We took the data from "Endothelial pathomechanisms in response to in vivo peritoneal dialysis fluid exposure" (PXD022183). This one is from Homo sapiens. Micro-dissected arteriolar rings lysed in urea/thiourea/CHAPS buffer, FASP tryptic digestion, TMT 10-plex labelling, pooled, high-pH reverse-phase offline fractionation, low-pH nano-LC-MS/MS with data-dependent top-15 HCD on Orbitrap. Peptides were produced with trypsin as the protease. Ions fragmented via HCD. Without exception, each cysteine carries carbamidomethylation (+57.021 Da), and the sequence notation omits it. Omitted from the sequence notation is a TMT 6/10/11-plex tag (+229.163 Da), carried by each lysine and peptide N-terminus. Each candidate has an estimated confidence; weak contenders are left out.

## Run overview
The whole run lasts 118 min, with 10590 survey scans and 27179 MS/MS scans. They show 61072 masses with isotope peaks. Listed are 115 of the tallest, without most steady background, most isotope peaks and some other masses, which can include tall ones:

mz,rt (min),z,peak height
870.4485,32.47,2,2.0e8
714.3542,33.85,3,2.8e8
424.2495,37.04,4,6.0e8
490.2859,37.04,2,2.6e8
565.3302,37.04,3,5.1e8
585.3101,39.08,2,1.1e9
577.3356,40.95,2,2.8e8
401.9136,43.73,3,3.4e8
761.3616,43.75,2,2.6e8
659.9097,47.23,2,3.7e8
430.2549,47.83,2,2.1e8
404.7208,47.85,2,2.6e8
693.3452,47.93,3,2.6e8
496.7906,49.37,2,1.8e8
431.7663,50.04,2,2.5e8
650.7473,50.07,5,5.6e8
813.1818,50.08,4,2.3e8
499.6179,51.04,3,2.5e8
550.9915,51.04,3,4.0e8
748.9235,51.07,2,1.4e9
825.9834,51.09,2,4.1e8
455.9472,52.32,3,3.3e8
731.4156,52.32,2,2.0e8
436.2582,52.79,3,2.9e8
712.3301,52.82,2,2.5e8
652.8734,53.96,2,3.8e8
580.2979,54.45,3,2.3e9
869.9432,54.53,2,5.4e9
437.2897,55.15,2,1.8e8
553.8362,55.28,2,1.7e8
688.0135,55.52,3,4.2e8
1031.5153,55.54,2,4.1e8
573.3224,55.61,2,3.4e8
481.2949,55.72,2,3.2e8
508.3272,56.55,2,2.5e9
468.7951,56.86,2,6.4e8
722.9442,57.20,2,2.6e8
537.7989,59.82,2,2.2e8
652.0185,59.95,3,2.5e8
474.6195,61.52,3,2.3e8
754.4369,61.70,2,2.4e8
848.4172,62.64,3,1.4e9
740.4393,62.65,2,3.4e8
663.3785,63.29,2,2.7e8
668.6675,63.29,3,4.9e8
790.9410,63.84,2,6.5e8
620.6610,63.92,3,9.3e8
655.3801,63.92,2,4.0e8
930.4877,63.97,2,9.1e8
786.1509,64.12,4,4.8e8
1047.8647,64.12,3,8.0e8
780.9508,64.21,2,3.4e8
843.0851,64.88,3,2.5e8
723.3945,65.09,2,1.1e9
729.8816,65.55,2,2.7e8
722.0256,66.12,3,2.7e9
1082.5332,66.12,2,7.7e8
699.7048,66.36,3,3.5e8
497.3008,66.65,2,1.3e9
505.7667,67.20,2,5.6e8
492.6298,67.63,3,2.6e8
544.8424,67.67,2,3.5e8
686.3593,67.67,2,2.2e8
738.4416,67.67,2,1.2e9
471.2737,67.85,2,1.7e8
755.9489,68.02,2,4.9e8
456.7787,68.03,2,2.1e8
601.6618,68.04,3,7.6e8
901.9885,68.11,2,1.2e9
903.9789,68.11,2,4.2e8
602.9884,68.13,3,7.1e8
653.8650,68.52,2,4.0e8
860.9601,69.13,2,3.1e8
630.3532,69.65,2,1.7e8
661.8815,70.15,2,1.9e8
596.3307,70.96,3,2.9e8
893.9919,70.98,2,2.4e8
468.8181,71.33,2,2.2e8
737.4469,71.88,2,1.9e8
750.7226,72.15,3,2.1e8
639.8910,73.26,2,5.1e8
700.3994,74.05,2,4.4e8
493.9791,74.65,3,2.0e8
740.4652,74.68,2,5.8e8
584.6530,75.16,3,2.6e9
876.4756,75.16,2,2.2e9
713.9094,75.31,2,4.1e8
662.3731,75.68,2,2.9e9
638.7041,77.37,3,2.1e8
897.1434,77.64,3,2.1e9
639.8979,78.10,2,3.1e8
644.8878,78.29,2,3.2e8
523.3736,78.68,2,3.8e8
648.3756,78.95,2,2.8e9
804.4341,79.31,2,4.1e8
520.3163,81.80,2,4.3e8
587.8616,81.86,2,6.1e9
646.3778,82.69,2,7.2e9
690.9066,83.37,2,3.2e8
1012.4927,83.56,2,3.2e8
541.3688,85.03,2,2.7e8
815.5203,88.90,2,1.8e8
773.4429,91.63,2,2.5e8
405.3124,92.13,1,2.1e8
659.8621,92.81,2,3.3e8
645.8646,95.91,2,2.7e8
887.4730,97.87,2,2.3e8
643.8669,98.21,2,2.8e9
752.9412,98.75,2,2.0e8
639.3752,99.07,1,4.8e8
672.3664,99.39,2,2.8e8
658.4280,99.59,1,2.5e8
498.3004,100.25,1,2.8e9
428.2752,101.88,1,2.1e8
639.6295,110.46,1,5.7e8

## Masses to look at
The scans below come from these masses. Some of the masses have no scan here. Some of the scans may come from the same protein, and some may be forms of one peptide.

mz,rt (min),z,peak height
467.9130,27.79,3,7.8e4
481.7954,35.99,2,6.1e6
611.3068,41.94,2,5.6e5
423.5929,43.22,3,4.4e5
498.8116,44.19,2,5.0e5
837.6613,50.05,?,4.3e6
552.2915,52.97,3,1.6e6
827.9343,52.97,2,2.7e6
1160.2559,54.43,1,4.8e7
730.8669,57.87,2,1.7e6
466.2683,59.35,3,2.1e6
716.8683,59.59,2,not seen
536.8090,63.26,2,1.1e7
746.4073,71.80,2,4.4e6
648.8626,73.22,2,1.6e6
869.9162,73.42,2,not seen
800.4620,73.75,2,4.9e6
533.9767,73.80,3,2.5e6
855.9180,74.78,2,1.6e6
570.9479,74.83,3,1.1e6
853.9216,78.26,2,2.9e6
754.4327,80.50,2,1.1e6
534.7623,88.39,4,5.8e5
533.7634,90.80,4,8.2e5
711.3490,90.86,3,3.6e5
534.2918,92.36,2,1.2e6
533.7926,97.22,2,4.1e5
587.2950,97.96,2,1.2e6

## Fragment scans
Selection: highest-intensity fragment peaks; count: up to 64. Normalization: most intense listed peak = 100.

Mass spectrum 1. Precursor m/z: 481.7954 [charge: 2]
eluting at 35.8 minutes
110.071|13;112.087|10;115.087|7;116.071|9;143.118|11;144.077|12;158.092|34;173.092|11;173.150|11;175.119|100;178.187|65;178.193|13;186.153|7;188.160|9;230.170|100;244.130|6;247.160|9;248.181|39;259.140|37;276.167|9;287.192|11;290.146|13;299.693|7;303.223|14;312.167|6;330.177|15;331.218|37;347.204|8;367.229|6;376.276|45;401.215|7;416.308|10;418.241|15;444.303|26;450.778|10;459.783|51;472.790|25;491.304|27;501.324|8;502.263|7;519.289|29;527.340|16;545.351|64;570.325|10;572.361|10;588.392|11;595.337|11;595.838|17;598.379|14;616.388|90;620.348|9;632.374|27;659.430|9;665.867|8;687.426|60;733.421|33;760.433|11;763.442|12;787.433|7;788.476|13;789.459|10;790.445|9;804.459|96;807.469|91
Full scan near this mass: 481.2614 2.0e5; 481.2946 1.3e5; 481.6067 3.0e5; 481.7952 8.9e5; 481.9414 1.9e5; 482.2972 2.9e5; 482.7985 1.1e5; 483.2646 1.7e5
Proposed sequence: TITAATR
Chance of being right: 95%
Not ruled out: TLTAATR (prob. 5%)
From: Electron transfer flavoprotein subunit alpha, mitochondrial (ETFA, P13804) (or a close relative)
Peak assignments under the best match: [(112.087, "immonium R-NH3"), (158.092, "y1-NH3"), (173.092, "internal TA"), (175.119, "y1"), (230.170, "intact tag"), (244.130, "internal TAA"), (259.140, "y2-NH3"), (276.167, "y2"), (303.223, "a1"), (330.177, "y3-NH3"), (331.218, "b1"), (347.204, "y3"), (401.215, "y4-NH3"), (416.308, "a2"), (418.241, "y4"), (444.303, "b2"), (472.790, "p-H2O++"), (502.263, "y5-NH3"), (519.289, "y5"), (527.340, "b3-H2O"), (545.351, "b3"), (588.392, "a4"), (598.379, "b4-H2O"), (616.388, "b4"), (632.374, "y6"), (659.430, "a5"), (687.426, "b5"), (788.476, "b6")]

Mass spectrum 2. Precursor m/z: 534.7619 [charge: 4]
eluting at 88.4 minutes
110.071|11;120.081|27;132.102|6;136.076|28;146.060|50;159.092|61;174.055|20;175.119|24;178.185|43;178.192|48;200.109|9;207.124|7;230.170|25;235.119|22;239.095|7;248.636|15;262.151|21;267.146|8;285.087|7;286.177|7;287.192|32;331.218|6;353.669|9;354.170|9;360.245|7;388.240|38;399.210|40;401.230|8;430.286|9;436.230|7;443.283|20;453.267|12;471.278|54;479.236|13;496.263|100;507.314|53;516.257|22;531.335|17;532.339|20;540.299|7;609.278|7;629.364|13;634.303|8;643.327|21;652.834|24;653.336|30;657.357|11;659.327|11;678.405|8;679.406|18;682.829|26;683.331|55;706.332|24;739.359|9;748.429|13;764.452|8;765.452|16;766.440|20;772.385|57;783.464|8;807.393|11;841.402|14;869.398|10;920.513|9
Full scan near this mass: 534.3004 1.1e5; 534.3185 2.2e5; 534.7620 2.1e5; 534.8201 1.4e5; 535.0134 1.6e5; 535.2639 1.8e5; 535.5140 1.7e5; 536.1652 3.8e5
Proposed sequence: GPSWDPFRDW[Trp->Kynurenin]YPHSR
Chance of being right: 85%
From: Heat shock protein beta-1 (HSPB1, P04792)
Peak assignments: [(110.071, "immonium H"), (120.081, "immonium F"), (136.076, "immonium Y"), (159.092, "immonium W"), (175.119, "y1"), (200.109, "y3++"), (207.124, "internal PH-CO"), (230.170, "intact tag"), (235.119, "internal PH"), (248.636, "y4++"), (262.151, "y2"), (287.192, "b1"), (399.210, "y3"), (401.230, "internal PFR"), (443.283, "a3"), (453.267, "b3-H2O"), (471.278, "b3"), (479.236, "y4-NH3"), (496.263, "y4"), (516.257, "internal DPFR"), (609.278, "internal FRDW[Trp->Kynurenin]"), (629.364, "a4"), (634.303, "y9++"), (657.357, "b4"), (659.327, "y5"), (682.829, "y10++"), (706.332, "internal PFRDW[Trp->Kynurenin]"), (739.359, "b10++"), (772.385, "b5"), (869.398, "internal PFRDW[Trp->Kynurenin]Y")]

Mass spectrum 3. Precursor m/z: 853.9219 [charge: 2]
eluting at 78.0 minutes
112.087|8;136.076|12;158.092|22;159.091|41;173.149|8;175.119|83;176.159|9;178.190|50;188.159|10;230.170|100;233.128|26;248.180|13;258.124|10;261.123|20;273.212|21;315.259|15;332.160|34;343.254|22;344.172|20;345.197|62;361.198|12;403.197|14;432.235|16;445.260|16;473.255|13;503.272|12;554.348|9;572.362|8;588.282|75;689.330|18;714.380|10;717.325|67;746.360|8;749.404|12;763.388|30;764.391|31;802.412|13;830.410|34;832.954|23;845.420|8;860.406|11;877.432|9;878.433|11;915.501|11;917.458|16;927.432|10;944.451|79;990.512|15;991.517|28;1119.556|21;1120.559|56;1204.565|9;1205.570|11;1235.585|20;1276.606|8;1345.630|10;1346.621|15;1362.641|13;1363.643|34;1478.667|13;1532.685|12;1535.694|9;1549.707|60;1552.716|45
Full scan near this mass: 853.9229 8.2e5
Proposed sequence: DQDELNPYAAWR
Chance of being right: 99%
From: Mitochondrial import inner membrane translocase subunit TIM44 (TIMM44, O43615)
Peak assignments: [(112.087, "immonium R-NH3"), (136.076, "immonium Y"), (158.092, "y1-NH3"), (159.091, "immonium W"), (175.119, "y1"), (230.170, "intact tag"), (233.128, "internal PY-CO"), (258.124, "internal AW"), (261.123, "internal PY"), (332.160, "internal PYA"), (344.172, "y2-NH3"), (345.197, "b1"), (361.198, "y2"), (403.197, "internal PYAA"), (432.235, "y3"), (445.260, "a2"), (473.255, "b2"), (503.272, "y4"), (588.282, "b3"), (689.330, "a4"), (717.325, "b4"), (746.360, "y6-NH3"), (763.388, "y6"), (802.412, "a5"), (830.410, "b5"), (860.406, "y7-NH3"), (877.432, "y7"), (927.432, "b6-NH3"), (944.451, "b6"), (990.512, "y8"), (1119.556, "y9"), (1204.565, "b8"), (1205.570, "b8 M+1"), (1362.641, "y11")]

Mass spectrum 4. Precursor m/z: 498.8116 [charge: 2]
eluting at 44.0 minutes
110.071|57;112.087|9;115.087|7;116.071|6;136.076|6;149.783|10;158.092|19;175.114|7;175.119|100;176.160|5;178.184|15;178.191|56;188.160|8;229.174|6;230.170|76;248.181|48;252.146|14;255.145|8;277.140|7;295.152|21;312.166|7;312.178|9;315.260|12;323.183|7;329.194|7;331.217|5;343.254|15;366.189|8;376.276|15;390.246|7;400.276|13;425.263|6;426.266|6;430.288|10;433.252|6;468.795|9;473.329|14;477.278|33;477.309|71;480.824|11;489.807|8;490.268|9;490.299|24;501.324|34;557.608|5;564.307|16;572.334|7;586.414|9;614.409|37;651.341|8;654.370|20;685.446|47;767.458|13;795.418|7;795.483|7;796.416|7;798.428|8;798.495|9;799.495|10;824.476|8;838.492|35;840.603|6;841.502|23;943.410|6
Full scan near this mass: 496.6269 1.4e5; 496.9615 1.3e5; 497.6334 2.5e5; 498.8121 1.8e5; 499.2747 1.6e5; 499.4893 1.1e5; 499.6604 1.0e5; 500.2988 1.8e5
Proposed sequence: ISAIAHR
Chance of being right: 95%
From: Glycerophosphodiester phosphodiesterase 1 (GDE1, Q9NZC3)
Peak assignments: [(110.071, "immonium H"), (112.087, "immonium R-NH3"), (158.092, "y1-NH3"), (175.119, "y1"), (230.170, "intact tag"), (295.152, "y2-NH3"), (312.178, "y2"), (315.260, "a1"), (343.254, "b1"), (366.189, "y3-NH3"), (430.288, "b2"), (473.329, "a3"), (489.807, "p-H2O++"), (490.299, "p-NH3++"), (501.324, "b3"), (586.414, "a4"), (614.409, "b4"), (654.370, "y6"), (685.446, "b5")]

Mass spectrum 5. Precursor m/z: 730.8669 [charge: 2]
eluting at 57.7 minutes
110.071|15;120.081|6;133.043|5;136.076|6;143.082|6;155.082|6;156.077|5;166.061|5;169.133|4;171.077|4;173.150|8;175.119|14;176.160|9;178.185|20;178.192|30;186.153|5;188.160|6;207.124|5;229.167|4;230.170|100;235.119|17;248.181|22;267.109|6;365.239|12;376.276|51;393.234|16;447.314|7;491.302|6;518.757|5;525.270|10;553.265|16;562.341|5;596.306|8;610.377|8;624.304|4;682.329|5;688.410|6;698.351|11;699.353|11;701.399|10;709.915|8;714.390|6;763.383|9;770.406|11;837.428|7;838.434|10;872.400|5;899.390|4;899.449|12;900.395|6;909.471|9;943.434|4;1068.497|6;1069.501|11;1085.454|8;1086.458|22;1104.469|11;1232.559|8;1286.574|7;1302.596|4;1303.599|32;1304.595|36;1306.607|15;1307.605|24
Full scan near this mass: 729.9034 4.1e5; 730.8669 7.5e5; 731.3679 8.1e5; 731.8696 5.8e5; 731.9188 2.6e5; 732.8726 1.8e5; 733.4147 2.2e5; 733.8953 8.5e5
Proposed sequence: YCAGW[Dioxidation]ADK
Chance of being right: 90%
From: Aldehyde dehydrogenase 1A1 (ALDH1A1, P00352)
Peak assignments: [(133.043, "immonium C(cam)"), (136.076, "immonium Y"), (230.170, "intact tag"), (365.239, "a1"), (376.276, "y1"), (393.234, "b1"), (491.302, "y2"), (525.270, "a2"), (553.265, "b2"), (562.341, "y3"), (596.306, "a3"), (624.304, "b3"), (763.383, "y4-NH3"), (837.428, "y5"), (899.390, "b5"), (1068.497, "y7"), (1085.454, "b7")]

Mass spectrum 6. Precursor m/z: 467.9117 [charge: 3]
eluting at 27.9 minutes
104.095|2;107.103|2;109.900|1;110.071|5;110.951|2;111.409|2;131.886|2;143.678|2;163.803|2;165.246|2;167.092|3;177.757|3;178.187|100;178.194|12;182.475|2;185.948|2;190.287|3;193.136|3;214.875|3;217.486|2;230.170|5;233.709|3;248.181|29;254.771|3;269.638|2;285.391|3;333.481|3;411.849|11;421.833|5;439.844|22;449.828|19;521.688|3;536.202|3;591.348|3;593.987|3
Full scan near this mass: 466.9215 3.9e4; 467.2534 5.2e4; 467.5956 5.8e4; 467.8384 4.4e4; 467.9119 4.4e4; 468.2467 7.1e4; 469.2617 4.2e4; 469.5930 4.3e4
Proposed sequence: unknown

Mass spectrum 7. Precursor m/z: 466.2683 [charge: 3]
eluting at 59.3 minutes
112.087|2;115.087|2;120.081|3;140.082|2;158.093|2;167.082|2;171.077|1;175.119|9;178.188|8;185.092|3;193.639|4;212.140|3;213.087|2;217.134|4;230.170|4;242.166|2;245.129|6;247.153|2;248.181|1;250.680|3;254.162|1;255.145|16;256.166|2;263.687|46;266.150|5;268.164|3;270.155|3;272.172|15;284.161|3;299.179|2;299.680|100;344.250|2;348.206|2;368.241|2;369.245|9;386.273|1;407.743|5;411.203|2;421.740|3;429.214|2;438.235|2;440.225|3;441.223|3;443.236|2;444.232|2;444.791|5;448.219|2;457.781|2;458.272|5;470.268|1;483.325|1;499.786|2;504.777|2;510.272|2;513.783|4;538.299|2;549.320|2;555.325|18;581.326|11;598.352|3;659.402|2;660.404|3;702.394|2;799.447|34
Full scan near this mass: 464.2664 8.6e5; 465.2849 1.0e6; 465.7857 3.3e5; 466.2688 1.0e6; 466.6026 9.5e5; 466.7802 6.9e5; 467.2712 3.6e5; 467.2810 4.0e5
Proposed sequence: RPDPFPSVPR
Chance of being right: 99%
From: ADAMTS-like protein 4 (ADAMTSL4, Q6UY14)
Peak assignments: [(112.087, "immonium R-NH3"), (120.081, "immonium F"), (158.093, "y1-NH3"), (167.082, "internal PS-H2O"), (175.119, "y1"), (185.092, "internal PS"), (193.639, "b1++"), (213.087, "internal PD"), (217.134, "internal PF-CO"), (230.170, "intact tag"), (242.166, "b2++"), (245.129, "internal PF"), (254.162, "y2-H2O"), (255.145, "y2-NH3"), (266.150, "internal PSV-H2O"), (272.172, "y2"), (284.161, "internal PSV"), (299.680, "b3++"), (348.206, "b4++"), (386.273, "b1"), (421.740, "b5++"), (429.214, "internal PFPS"), (458.272, "y4"), (470.268, "b6++"), (483.325, "b2"), (504.777, "b7-H2O++"), (513.783, "b7++"), (538.299, "y5-NH3"), (555.325, "y5"), (581.326, "b3-NH3"), (598.352, "b3"), (702.394, "y6"), (799.447, "y7")]

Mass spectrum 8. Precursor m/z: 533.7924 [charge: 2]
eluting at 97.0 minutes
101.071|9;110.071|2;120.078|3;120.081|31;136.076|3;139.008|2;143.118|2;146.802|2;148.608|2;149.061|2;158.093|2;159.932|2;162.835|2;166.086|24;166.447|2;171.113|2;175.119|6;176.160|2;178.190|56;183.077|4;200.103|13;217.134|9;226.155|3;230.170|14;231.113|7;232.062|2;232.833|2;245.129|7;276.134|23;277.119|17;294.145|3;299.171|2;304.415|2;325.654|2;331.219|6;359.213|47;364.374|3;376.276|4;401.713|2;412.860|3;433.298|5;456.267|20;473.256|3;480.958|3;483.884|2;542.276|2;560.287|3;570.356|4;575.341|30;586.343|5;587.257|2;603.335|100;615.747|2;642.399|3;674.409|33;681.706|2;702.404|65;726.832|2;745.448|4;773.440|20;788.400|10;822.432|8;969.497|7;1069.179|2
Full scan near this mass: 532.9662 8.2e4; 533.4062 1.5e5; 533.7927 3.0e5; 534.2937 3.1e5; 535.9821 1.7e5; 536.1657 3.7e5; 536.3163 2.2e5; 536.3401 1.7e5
Proposed sequence: EPFVAQF
Chance of being right: 98%
From: Deoxyribonuclease-1-like 1 (DNASE1L1, P49184)
Peak assignments: [(101.071, "immonium Q"), (120.081, "immonium F"), (143.118, "internal VA-CO"), (166.086, "y1"), (171.113, "internal VA"), (200.103, "internal AQ"), (217.134, "internal PF-CO"), (230.170, "intact tag"), (245.129, "internal PF"), (276.134, "y2-H2O"), (277.119, "y2-NH3"), (294.145, "y2"), (299.171, "internal VAQ"), (331.219, "a1"), (359.213, "b1"), (456.267, "b2"), (575.341, "a3"), (603.335, "b3"), (674.409, "a4"), (702.404, "b4"), (745.448, "a5"), (773.440, "b5")]

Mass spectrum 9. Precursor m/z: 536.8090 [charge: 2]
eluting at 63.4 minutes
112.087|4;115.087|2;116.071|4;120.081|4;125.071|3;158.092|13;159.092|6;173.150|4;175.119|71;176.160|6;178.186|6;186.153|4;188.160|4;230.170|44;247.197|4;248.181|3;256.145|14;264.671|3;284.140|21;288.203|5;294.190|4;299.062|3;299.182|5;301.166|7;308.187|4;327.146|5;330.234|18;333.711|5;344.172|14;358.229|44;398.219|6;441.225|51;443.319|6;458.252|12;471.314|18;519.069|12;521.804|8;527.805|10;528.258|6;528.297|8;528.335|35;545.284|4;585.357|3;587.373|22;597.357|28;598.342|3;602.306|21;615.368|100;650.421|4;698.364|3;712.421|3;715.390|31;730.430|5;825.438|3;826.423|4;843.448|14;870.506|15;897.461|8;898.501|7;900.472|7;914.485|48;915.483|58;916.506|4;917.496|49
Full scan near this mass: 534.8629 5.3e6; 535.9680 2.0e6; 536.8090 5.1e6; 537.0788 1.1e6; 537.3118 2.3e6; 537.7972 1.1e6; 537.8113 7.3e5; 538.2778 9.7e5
Proposed sequence: QLGSPWR
Chance of being right: 70%
Not ruled out: QIGSPWR (prob. 30%)
From: Aldehyde dehydrogenase 1A1 (ALDH1A1, P00352) (or a close relative)
Peak assignments under the best match: [(112.087, "immonium R-NH3"), (158.092, "y1-NH3"), (159.092, "immonium W"), (175.119, "y1"), (230.170, "intact tag"), (256.145, "internal PW-CO"), (284.140, "internal PW"), (330.234, "a1"), (344.172, "y2-NH3"), (358.229, "b1"), (441.225, "y3-NH3"), (443.319, "a2"), (458.252, "y3"), (471.314, "b2"), (527.805, "p-H2O++"), (528.258, "y4-NH3"), (528.297, "p-NH3++"), (528.335, "b3"), (545.284, "y4"), (587.373, "a4"), (597.357, "b4-H2O"), (598.342, "b4-NH3"), (602.306, "y5"), (615.368, "b4"), (698.364, "y6-NH3"), (712.421, "b5"), (715.390, "y6"), (870.506, "a6"), (898.501, "b6")]

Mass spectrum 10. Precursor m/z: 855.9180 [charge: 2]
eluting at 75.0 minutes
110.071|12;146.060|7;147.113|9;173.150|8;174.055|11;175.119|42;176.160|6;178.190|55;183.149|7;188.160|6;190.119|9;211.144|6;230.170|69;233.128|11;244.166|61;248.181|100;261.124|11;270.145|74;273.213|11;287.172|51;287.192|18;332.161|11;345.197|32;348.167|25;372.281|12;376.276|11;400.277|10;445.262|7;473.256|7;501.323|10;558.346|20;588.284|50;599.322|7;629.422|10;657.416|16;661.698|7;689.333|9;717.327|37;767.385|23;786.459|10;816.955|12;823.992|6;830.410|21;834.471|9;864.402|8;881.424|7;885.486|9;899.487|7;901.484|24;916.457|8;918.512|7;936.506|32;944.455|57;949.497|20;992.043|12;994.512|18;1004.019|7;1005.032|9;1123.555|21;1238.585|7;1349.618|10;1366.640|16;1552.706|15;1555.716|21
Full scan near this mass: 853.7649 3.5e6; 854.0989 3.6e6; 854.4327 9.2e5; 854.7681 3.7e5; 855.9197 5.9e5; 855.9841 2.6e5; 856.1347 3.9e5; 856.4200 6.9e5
Relative to scan 3, this peptide measures about 3.99 Da heavier. Recurring here: scan 3's b1, b2, b3, b4, b5, b6 and y1. Moved by the same mass: that scan's y6 to 767.385, y7 to 881.424, y8 to 994.512, y9 to 1123.555, y11 to 1366.640.
Proposed sequence: DQDELNPYAAW[Trp->Kynurenin]R
Chance of being right: 90%
From: Mitochondrial import inner membrane translocase subunit TIM44 (TIMM44, O43615)
Peak assignments: [(175.119, "y1"), (230.170, "intact tag"), (332.161, "internal PYA"), (345.197, "b1"), (348.167, "y2-NH3"), (445.262, "a2"), (473.256, "b2"), (588.284, "b3"), (689.333, "a4"), (717.327, "b4"), (767.385, "y6"), (830.410, "b5"), (864.402, "y7-NH3"), (881.424, "y7"), (916.457, "a6"), (944.455, "b6"), (994.512, "y8"), (1123.555, "y9"), (1238.585, "y10"), (1349.618, "y11-NH3"), (1366.640, "y11")]

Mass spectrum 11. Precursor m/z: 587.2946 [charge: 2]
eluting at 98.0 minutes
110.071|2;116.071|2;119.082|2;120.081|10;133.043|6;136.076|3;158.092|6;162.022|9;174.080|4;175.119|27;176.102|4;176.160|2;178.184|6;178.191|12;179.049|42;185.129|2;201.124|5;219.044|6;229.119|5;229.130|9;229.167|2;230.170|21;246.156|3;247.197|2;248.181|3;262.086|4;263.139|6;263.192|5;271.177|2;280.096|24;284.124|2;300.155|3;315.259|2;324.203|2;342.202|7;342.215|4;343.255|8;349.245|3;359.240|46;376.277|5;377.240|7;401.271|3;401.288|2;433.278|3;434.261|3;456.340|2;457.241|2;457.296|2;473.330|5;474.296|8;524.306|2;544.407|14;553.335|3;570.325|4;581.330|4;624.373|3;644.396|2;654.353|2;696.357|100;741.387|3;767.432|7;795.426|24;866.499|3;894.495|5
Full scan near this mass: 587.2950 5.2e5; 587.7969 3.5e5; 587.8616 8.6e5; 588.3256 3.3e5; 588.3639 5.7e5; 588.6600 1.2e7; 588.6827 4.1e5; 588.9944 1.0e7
Proposed sequence: FGFDVVTC
Chance of being right: 99%
From: Ketosamine-3-kinase (FN3KRP, Q9HA64)
Peak assignments: [(120.081, "immonium F"), (133.043, "immonium C(cam)"), (179.049, "y1"), (201.124, "internal VT"), (230.170, "intact tag"), (262.086, "y2-H2O"), (280.096, "y2"), (349.245, "a1"), (377.240, "b1"), (434.261, "b2"), (553.335, "a3"), (581.330, "b3"), (696.357, "b4"), (767.432, "a5"), (795.426, "b5"), (866.499, "a6"), (894.495, "b6")]

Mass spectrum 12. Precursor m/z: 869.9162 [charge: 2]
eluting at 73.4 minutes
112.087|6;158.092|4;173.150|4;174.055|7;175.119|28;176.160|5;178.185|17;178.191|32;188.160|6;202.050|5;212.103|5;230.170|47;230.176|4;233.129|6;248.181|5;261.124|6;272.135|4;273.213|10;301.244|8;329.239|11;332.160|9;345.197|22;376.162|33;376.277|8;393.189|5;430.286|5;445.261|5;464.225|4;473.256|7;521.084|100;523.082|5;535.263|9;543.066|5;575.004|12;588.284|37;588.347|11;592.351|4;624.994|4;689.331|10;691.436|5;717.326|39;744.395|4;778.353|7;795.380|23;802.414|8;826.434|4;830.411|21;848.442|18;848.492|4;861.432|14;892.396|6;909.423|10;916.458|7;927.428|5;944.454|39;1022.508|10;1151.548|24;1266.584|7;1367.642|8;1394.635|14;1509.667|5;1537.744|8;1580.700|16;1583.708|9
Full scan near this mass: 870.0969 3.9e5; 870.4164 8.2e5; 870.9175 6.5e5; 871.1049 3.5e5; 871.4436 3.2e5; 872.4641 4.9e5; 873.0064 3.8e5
Compared with scan 3, the neutral mass is about 31.99 Da heavier. Shared peaks include scan 3's b1, b2, b3, b4, b5, b6 and y1. Moved by the same mass: that scan's y2 to 393.189, y3 to 464.225, y4 to 535.263, y6 to 795.380, y7 to 909.423.
Proposed sequence: DQDELNPYAAW[Dioxidation]R
Chance of being right: 90%
From: Mitochondrial import inner membrane translocase subunit TIM44 (TIMM44, O43615)
Peak assignments: [(112.087, "immonium R-NH3"), (158.092, "y1-NH3"), (175.119, "y1"), (212.103, "internal NP"), (230.170, "intact tag"), (233.129, "internal PY-CO"), (261.124, "internal PY"), (332.160, "internal PYA"), (345.197, "b1"), (376.162, "y2-NH3"), (393.189, "y2"), (445.261, "a2"), (464.225, "y3"), (473.256, "b2"), (535.263, "y4"), (588.284, "b3"), (689.331, "a4"), (717.326, "b4"), (778.353, "y6-NH3"), (795.380, "y6"), (802.414, "a5"), (830.411, "b5"), (892.396, "y7-NH3"), (909.423, "y7"), (916.458, "a6"), (927.428, "b6-NH3"), (944.454, "b6"), (1022.508, "y8"), (1151.548, "y9"), (1266.584, "y10"), (1394.635, "y11")]

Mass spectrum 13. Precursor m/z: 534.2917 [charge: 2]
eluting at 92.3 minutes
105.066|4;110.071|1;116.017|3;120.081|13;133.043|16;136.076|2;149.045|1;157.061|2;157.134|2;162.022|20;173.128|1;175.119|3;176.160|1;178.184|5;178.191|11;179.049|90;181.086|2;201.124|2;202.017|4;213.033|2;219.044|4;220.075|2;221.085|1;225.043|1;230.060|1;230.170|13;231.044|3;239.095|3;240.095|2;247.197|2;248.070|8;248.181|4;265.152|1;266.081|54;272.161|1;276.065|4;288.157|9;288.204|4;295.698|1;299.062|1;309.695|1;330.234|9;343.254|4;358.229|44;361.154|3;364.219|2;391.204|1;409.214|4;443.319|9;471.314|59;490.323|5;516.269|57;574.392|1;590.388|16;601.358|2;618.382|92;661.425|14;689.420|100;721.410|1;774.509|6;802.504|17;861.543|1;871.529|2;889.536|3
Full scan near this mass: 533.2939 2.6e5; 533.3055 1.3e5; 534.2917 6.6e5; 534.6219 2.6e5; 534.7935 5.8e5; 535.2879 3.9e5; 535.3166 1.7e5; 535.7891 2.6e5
Proposed sequence: QLFALSC
Chance of being right: 99%
From: Guanine nucleotide-binding protein G(i) subunit alpha-2 (GNAI2, P04899)
Peak assignments: [(120.081, "immonium F"), (133.043, "immonium C(cam)"), (173.128, "internal LS-CO"), (179.049, "y1"), (201.124, "internal LS"), (230.170, "intact tag"), (248.070, "y2-H2O"), (266.081, "y2"), (272.161, "internal ALS"), (330.234, "a1"), (358.229, "b1"), (361.154, "y3-H2O"), (443.319, "a2"), (471.314, "b2"), (590.388, "a3"), (601.358, "b3-NH3"), (618.382, "b3"), (661.425, "a4"), (689.420, "b4"), (774.509, "a5"), (802.504, "b5"), (861.543, "a6"), (871.529, "b6-H2O"), (889.536, "b6")]

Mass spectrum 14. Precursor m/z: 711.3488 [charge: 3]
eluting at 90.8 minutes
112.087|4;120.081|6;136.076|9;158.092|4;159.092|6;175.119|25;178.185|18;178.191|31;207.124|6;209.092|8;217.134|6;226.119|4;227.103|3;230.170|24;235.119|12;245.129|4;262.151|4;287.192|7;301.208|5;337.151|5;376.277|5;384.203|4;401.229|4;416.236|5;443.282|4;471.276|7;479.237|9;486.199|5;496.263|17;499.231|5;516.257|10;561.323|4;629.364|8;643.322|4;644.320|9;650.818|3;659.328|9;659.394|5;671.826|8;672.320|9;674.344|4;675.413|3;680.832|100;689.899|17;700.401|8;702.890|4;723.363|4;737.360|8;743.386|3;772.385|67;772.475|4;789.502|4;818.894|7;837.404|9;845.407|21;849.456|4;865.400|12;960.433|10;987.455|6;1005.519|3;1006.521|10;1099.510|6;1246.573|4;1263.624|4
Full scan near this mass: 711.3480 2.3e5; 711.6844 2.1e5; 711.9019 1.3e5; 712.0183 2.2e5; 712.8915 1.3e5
Compared with scan 2, this peptide measures about 3.99 Da lighter. Recurring here: that scan's b1, b3, b5, y1, y2, y4 and y5. Shifted by that mass, divided by the ion's charge: that scan's b10++ to 737.360, y10++ to 680.832.
Proposed sequence: GPSWDPFRDWYPHSR
Chance of being right: 99%
From: Heat shock protein beta-1 (HSPB1, P04792)
Peak assignments: [(112.087, "immonium R-NH3"), (120.081, "immonium F"), (136.076, "immonium Y"), (158.092, "y1-NH3"), (159.092, "immonium W"), (175.119, "y1"), (207.124, "internal PH-CO"), (217.134, "internal PF-CO"), (230.170, "intact tag"), (235.119, "internal PH"), (245.129, "internal PF"), (262.151, "y2"), (287.192, "b1"), (401.229, "internal PFR"), (443.282, "a3"), (471.276, "b3"), (479.237, "y4-NH3"), (486.199, "internal PSWD"), (496.263, "y4"), (516.257, "internal DPFR"), (644.320, "b9++"), (659.328, "y5"), (671.826, "y10-H2O++"), (672.320, "y10-NH3++"), (680.832, "y10++"), (737.360, "b10++"), (772.385, "b5"), (818.894, "b11++"), (845.407, "y6"), (865.400, "internal PFRDWY"), (960.433, "y7"), (1099.510, "y8-NH3"), (1246.573, "y9-NH3")]

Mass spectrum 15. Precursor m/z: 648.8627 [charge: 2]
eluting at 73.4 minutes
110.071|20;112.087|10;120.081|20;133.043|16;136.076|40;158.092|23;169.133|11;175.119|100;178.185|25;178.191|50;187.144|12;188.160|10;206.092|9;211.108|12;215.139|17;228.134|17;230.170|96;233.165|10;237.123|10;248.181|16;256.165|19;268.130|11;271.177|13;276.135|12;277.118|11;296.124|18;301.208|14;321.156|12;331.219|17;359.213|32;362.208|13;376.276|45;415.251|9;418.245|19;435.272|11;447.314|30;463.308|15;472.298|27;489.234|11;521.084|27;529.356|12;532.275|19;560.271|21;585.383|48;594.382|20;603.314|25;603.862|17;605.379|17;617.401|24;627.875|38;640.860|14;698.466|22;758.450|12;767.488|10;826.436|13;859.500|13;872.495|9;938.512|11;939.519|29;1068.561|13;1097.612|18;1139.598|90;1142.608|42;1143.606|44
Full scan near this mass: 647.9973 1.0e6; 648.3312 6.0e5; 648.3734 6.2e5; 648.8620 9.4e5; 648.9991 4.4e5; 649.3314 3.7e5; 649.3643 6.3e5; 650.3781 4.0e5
Proposed sequence: EIIICTYR
Chance of being right: 98%
From: Paladin (PALD1, Q9ULE6)
Peak assignments: [(112.087, "immonium R-NH3"), (133.043, "immonium C(cam)"), (136.076, "immonium Y"), (158.092, "y1-NH3"), (175.119, "y1"), (230.170, "intact tag"), (321.156, "y2-NH3"), (331.219, "a1"), (359.213, "b1"), (472.298, "b2"), (585.383, "b3"), (698.466, "b4"), (938.512, "y7")]

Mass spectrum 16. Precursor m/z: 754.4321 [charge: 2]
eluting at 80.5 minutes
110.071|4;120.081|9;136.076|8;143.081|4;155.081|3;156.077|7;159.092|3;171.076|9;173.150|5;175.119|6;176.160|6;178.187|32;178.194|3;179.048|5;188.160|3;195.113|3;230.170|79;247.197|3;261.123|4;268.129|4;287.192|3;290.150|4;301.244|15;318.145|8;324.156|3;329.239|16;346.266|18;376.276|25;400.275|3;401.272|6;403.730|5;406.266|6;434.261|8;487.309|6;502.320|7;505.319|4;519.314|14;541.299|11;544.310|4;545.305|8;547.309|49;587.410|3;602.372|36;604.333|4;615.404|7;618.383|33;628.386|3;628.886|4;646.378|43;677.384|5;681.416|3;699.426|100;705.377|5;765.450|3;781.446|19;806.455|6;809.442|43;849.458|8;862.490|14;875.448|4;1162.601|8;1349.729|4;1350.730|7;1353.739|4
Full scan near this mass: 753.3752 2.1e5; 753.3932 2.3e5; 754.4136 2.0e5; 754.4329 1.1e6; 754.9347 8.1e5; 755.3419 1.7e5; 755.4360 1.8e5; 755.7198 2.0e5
Proposed sequence: VW[Dioxidation]VYPPEK
Chance of being right: 90%
From: Hemopexin (HPX, P02790)
Peak assignments: [(136.076, "immonium Y"), (159.092, "immonium W"), (195.113, "internal PP"), (230.170, "intact tag"), (261.123, "internal YP"), (290.150, "internal W[Dioxidation]V-CO"), (301.244, "a1"), (318.145, "internal W[Dioxidation]V"), (324.156, "internal PPE"), (329.239, "b1"), (376.276, "y1"), (487.309, "y2-H2O"), (505.319, "y2"), (519.314, "a2"), (547.309, "b2"), (602.372, "y3"), (618.383, "a3"), (646.378, "b3"), (681.416, "y4-H2O"), (699.426, "y4"), (781.446, "a4"), (809.442, "b4"), (862.490, "y5"), (1162.601, "y7-NH3")]

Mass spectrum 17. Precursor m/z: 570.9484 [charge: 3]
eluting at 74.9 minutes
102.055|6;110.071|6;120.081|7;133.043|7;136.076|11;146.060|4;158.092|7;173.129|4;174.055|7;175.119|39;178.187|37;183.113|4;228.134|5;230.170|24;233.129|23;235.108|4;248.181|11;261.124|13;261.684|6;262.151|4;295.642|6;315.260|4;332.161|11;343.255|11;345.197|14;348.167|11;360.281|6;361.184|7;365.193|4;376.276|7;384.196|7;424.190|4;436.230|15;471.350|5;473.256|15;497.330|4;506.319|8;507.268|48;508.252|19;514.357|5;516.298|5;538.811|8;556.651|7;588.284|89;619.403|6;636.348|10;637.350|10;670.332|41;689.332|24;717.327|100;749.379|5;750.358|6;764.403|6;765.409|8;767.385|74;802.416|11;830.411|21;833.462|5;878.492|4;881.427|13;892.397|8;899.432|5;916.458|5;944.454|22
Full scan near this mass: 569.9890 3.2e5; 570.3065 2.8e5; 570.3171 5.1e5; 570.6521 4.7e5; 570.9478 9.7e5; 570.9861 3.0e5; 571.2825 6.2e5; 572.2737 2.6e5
The same neutral mass as scan 10, in a different charge state and at about the same time. The peaks in common include scan 10's b2, b3, b4, b5, b6, y1, y6 and y7.
Proposed sequence: DQDELNPYAAW[Trp->Kynurenin]R
Chance of being right: 90%
From: Mitochondrial import inner membrane translocase subunit TIM44 (TIMM44, O43615)
Peak assignments: [(102.055, "immonium E"), (136.076, "immonium Y"), (158.092, "y1-NH3"), (175.119, "y1"), (228.134, "internal LN"), (230.170, "intact tag"), (233.129, "internal PY-CO"), (235.108, "internal YA"), (261.124, "internal PY"), (332.161, "internal PYA"), (345.197, "b1"), (348.167, "y2-NH3"), (365.193, "y2"), (384.196, "y6++"), (436.230, "y3"), (473.256, "b2"), (507.268, "y4"), (588.284, "b3"), (670.332, "y5"), (689.332, "a4"), (717.327, "b4"), (750.358, "y6-NH3"), (767.385, "y6"), (802.416, "a5"), (830.411, "b5"), (881.427, "y7"), (916.458, "a6"), (944.454, "b6")]

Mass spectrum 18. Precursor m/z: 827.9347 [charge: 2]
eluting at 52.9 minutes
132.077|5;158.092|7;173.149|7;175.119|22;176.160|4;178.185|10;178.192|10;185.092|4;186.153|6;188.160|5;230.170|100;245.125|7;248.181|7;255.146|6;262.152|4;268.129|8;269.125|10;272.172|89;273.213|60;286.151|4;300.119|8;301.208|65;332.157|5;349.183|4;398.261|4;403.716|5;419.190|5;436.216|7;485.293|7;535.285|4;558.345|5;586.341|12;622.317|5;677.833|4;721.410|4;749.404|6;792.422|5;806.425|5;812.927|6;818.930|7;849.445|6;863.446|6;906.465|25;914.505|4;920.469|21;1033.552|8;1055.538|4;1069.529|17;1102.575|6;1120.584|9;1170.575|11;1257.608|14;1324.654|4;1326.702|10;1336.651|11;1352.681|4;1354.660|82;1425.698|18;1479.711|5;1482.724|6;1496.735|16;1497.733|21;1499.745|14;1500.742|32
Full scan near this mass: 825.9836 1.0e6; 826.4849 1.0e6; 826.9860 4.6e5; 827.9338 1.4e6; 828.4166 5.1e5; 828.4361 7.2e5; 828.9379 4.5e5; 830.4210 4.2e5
Proposed sequence: APSTYGGGLSVSSSR
Chance of being right: 99%
From: Keratin, type I cytoskeletal 14 (KRT14, P02533) (or a close relative), a common contaminant
Peak assignments: [(158.092, "y1-NH3"), (175.119, "y1"), (185.092, "internal PS"), (230.170, "intact tag"), (245.125, "y2-NH3"), (262.152, "y2"), (273.213, "a1"), (301.208, "b1"), (332.157, "y3-NH3"), (349.183, "y3"), (398.261, "b2"), (419.190, "y4-NH3"), (436.216, "y4"), (485.293, "b3"), (535.285, "y5"), (558.345, "a4"), (586.341, "b4"), (622.317, "y6"), (677.833, "y14++"), (721.410, "a5"), (749.404, "b5"), (792.422, "y8"), (806.425, "b6"), (818.930, "p-H2O++"), (849.445, "y9"), (863.446, "b7"), (906.465, "y10"), (920.469, "b8"), (1033.552, "b9"), (1069.529, "y11"), (1102.575, "b10-H2O"), (1120.584, "b10"), (1170.575, "y12"), (1257.608, "y13"), (1336.651, "y14-H2O"), (1354.660, "y14")]

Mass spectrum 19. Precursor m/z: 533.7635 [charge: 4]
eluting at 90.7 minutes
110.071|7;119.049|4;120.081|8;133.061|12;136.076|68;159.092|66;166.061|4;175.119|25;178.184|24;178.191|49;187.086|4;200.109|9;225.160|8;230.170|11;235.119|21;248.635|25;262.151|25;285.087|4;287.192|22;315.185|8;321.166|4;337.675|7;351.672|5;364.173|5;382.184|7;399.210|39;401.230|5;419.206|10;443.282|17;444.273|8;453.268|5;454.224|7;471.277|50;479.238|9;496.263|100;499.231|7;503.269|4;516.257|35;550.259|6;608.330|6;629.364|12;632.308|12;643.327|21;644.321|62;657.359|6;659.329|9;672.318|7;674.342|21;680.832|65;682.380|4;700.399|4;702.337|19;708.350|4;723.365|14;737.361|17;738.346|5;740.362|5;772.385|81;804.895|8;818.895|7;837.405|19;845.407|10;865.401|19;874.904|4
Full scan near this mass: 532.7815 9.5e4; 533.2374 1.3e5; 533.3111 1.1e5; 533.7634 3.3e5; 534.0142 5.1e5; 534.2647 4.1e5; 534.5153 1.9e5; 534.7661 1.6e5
Same neutral mass as scan 14, at another charge and at about the same time. Shared peaks include that scan's b10++, b11++, y1, y2, y4, y5, y6 and y10++.
Proposed sequence: GPSWDPFRDWYPHSR
Chance of being right: 99%
From: Heat shock protein beta-1 (HSPB1, P04792)
Peak assignments: [(110.071, "immonium H"), (120.081, "immonium F"), (136.076, "immonium Y"), (159.092, "immonium W"), (175.119, "y1"), (200.109, "y3++"), (230.170, "intact tag"), (235.119, "internal PH"), (248.635, "y4++"), (262.151, "y2"), (287.192, "b1"), (321.166, "y5-H2O++"), (382.184, "y3-NH3"), (399.210, "y3"), (401.230, "internal PFR"), (419.206, "internal FRD"), (443.282, "a3"), (453.268, "b3-H2O"), (454.224, "y10+++"), (471.277, "b3"), (479.238, "y4-NH3"), (496.263, "y4"), (516.257, "internal DPFR"), (550.259, "y8-NH3++"), (629.364, "a4"), (632.308, "y9++"), (644.321, "b9++"), (657.359, "b4"), (659.329, "y5"), (672.318, "y10-NH3++"), (680.832, "y10++"), (702.337, "internal PFRDW"), (737.361, "b10++"), (738.346, "y11++"), (772.385, "b5"), (818.895, "b11++"), (845.407, "y6"), (865.401, "internal PFRDWY"), (874.904, "y13++")]

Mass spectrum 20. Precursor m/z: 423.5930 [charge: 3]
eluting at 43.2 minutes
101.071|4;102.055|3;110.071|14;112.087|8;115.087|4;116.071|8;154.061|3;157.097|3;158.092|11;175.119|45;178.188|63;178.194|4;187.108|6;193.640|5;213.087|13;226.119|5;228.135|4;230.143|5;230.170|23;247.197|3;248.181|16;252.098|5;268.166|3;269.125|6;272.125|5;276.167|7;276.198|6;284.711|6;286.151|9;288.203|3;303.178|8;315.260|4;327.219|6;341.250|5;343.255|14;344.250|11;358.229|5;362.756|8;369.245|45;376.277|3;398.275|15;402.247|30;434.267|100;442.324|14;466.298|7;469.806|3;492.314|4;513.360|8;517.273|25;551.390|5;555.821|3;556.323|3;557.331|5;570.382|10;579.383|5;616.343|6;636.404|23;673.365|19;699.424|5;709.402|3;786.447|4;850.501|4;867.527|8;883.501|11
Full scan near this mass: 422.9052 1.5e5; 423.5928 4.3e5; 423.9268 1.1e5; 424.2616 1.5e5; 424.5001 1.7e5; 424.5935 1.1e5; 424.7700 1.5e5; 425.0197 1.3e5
Proposed sequence: RPLGVDVQR
Chance of being right: 99%
From: Serine/threonine-protein kinase MRCK beta (CDC42BPB, Q9Y5S2)
Peak assignments: [(101.071, "immonium Q"), (112.087, "immonium R-NH3"), (157.097, "internal GV"), (158.092, "y1-NH3"), (175.119, "y1"), (193.640, "b1++"), (228.135, "internal VQ"), (230.170, "intact tag"), (268.166, "internal PLG"), (272.125, "internal GVD"), (286.151, "y2-NH3"), (303.178, "y2"), (327.219, "b4++"), (402.247, "y3"), (434.267, "b6++"), (466.298, "b2-NH3"), (517.273, "y4"), (579.383, "b3-NH3"), (616.343, "y5"), (636.404, "b4-NH3"), (673.365, "y6"), (786.447, "y7"), (850.501, "b6-NH3"), (867.527, "b6"), (883.501, "y8")]

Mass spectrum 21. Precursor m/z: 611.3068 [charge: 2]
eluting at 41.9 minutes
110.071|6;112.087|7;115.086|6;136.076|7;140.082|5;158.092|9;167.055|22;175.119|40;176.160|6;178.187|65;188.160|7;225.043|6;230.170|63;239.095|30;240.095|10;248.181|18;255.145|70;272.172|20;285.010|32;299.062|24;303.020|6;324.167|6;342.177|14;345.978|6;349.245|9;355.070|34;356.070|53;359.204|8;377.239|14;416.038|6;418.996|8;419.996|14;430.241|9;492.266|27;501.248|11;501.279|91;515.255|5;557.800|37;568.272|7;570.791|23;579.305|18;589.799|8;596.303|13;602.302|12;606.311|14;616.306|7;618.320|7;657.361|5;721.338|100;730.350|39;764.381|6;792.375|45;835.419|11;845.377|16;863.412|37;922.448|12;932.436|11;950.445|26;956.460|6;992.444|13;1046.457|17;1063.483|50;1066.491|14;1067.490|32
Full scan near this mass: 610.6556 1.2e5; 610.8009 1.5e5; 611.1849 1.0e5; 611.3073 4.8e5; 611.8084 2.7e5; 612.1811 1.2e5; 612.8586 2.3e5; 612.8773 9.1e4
Proposed sequence: FDNDAASPR
Chance of being right: 99%
From: HLA class I histocompatibility antigen, alpha chain E (HLA-E, P13747)
Peak assignments: [(112.087, "immonium R-NH3"), (158.092, "y1-NH3"), (175.119, "y1"), (230.170, "intact tag"), (255.145, "y2-NH3"), (272.172, "y2"), (342.177, "y3-NH3"), (349.245, "a1"), (359.204, "y3"), (377.239, "b1"), (430.241, "y4"), (492.266, "b2"), (501.279, "y5"), (602.302, "p-H2O++"), (606.311, "b3"), (616.306, "y6"), (721.338, "b4"), (730.350, "y7"), (764.381, "a5"), (792.375, "b5"), (835.419, "a6"), (845.377, "y8"), (863.412, "b6"), (922.448, "a7"), (932.436, "b7-H2O"), (950.445, "b7")]

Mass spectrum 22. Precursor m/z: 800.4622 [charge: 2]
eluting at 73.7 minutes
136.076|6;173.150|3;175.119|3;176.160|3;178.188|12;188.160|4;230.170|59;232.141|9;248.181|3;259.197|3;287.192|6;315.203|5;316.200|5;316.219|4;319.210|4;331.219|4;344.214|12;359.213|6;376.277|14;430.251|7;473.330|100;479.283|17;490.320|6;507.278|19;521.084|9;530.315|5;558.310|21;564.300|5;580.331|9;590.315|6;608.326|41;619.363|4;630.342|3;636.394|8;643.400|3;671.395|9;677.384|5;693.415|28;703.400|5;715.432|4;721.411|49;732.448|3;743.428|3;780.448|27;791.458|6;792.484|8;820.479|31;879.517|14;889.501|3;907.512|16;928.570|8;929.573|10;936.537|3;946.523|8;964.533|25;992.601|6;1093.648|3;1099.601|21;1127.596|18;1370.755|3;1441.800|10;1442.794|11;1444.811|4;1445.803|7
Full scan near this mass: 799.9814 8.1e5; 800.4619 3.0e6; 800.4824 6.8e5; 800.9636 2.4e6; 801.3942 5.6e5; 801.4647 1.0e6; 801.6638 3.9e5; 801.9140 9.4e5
Proposed sequence: GGYTLVSGYPK
Chance of being right: 99%
From: Hemopexin (HPX, P02790)
Peak assignments: [(136.076, "immonium Y"), (230.170, "intact tag"), (259.197, "a1"), (287.192, "b1"), (316.219, "a2"), (344.214, "b2"), (376.277, "y1"), (473.330, "y2"), (479.283, "a3"), (507.278, "b3"), (580.331, "a4"), (590.315, "b4-H2O"), (608.326, "b4"), (619.363, "y3-NH3"), (636.394, "y3"), (693.415, "y4"), (703.400, "b5-H2O"), (721.411, "b5"), (780.448, "y5"), (791.458, "p-H2O++"), (792.484, "a6"), (820.479, "b6"), (879.517, "y6"), (889.501, "b7-H2O"), (907.512, "b7"), (936.537, "a8"), (946.523, "b8-H2O"), (964.533, "b8"), (992.601, "y7"), (1093.648, "y8"), (1099.601, "a9"), (1127.596, "b9")]

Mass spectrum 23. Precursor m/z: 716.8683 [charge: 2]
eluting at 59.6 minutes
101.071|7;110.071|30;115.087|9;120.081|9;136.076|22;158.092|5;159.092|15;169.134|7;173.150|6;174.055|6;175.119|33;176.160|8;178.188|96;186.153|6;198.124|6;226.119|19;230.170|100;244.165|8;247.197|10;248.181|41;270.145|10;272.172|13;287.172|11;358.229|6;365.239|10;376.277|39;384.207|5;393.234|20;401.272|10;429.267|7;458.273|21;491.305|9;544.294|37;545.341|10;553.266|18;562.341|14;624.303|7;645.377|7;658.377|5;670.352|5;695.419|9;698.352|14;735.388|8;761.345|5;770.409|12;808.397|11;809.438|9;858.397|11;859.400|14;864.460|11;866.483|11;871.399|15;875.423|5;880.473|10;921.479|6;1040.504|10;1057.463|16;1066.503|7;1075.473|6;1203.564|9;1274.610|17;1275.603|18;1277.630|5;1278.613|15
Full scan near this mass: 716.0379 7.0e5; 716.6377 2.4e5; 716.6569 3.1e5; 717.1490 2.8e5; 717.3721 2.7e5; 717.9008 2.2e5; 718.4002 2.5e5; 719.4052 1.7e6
Compared with scan 5, this peptide measures about 28.00 Da lighter. The peaks in common include that scan's b1, b2, b3, y1, y2 and y3. Shifted by that mass: that scan's b5 to 871.399, b7 to 1057.463, y5 to 809.438, y7 to 1040.504.
Proposed sequence: YCAGW[Trp->Kynurenin]ADK
Chance of being right: 90%
From: Aldehyde dehydrogenase 1A1 (ALDH1A1, P00352)
Peak assignments: [(136.076, "immonium Y"), (159.092, "immonium W"), (230.170, "intact tag"), (365.239, "a1"), (376.277, "y1"), (393.234, "b1"), (491.305, "y2"), (553.266, "b2"), (562.341, "y3"), (624.303, "b3"), (735.388, "y4-NH3"), (809.438, "y5"), (871.399, "b5"), (880.473, "y6"), (1040.504, "y7"), (1057.463, "b7")]

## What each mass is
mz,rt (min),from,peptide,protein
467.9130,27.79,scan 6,unlabelled,-
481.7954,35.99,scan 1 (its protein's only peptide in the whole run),TITAATR,ETFA (or a close relative) (rests on one peptide)
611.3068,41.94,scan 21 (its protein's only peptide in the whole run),FDNDAASPR,HLA-E (rests on one peptide)
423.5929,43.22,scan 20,RPLGVDVQR,CDC42BPB
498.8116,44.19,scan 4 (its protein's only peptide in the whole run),ISAIAHR,GDE1 (rests on one peptide)
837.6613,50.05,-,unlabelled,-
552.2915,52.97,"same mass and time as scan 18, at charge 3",APSTYGGGLSVSSSR,"KRT14 (or a close relative), a contaminant"
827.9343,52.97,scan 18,APSTYGGGLSVSSSR,"KRT14 (or a close relative), a contaminant"
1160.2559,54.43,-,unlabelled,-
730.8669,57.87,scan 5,YCAGW[Dioxidation]ADK,ALDH1A1
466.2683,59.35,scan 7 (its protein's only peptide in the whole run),RPDPFPSVPR,ADAMTSL4 (rests on one peptide)
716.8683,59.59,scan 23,YCAGW[Trp->Kynurenin]ADK,ALDH1A1
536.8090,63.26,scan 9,QLGSPWR (I or L uncertain),ALDH1A1 (or a close relative)
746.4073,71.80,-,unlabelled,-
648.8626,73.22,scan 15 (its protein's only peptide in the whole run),EIIICTYR,PALD1 (rests on one peptide)
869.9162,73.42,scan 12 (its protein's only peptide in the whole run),DQDELNPYAAW[Dioxidation]R,TIMM44 (rests on one peptide)
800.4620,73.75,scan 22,GGYTLVSGYPK,HPX
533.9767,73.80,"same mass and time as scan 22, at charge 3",GGYTLVSGYPK,HPX
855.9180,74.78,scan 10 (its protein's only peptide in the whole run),DQDELNPYAAW[Trp->Kynurenin]R,TIMM44 (rests on one peptide)
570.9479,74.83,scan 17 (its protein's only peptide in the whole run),DQDELNPYAAW[Trp->Kynurenin]R,TIMM44 (rests on one peptide)
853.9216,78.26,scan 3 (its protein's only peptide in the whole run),DQDELNPYAAWR,TIMM44 (rests on one peptide)
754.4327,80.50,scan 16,VW[Dioxidation]VYPPEK,HPX
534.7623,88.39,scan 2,GPSWDPFRDW[Trp->Kynurenin]YPHSR,HSPB1
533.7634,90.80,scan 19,GPSWDPFRDWYPHSR,HSPB1
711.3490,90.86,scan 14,GPSWDPFRDWYPHSR,HSPB1
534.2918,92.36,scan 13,QLFALSC,GNAI2
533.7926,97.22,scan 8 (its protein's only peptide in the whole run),EPFVAQF,DNASE1L1 (rests on one peptide)
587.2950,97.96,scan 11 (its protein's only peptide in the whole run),FGFDVVTC,FN3KRP (rests on one peptide)

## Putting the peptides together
- Scans 5, 9 and 23: 2 peptides of Aldehyde dehydrogenase 1A1 (ALDH1A1, P00352). These scans cover residues 72-78 and 132-139 of its 501 residues. 1 of the peptides could also come from a close relative.
- Scans 16 and 22: 2 peptides of Hemopexin (HPX, P02790). These scans cover residues 116-123 and 333-343 of its 462 residues.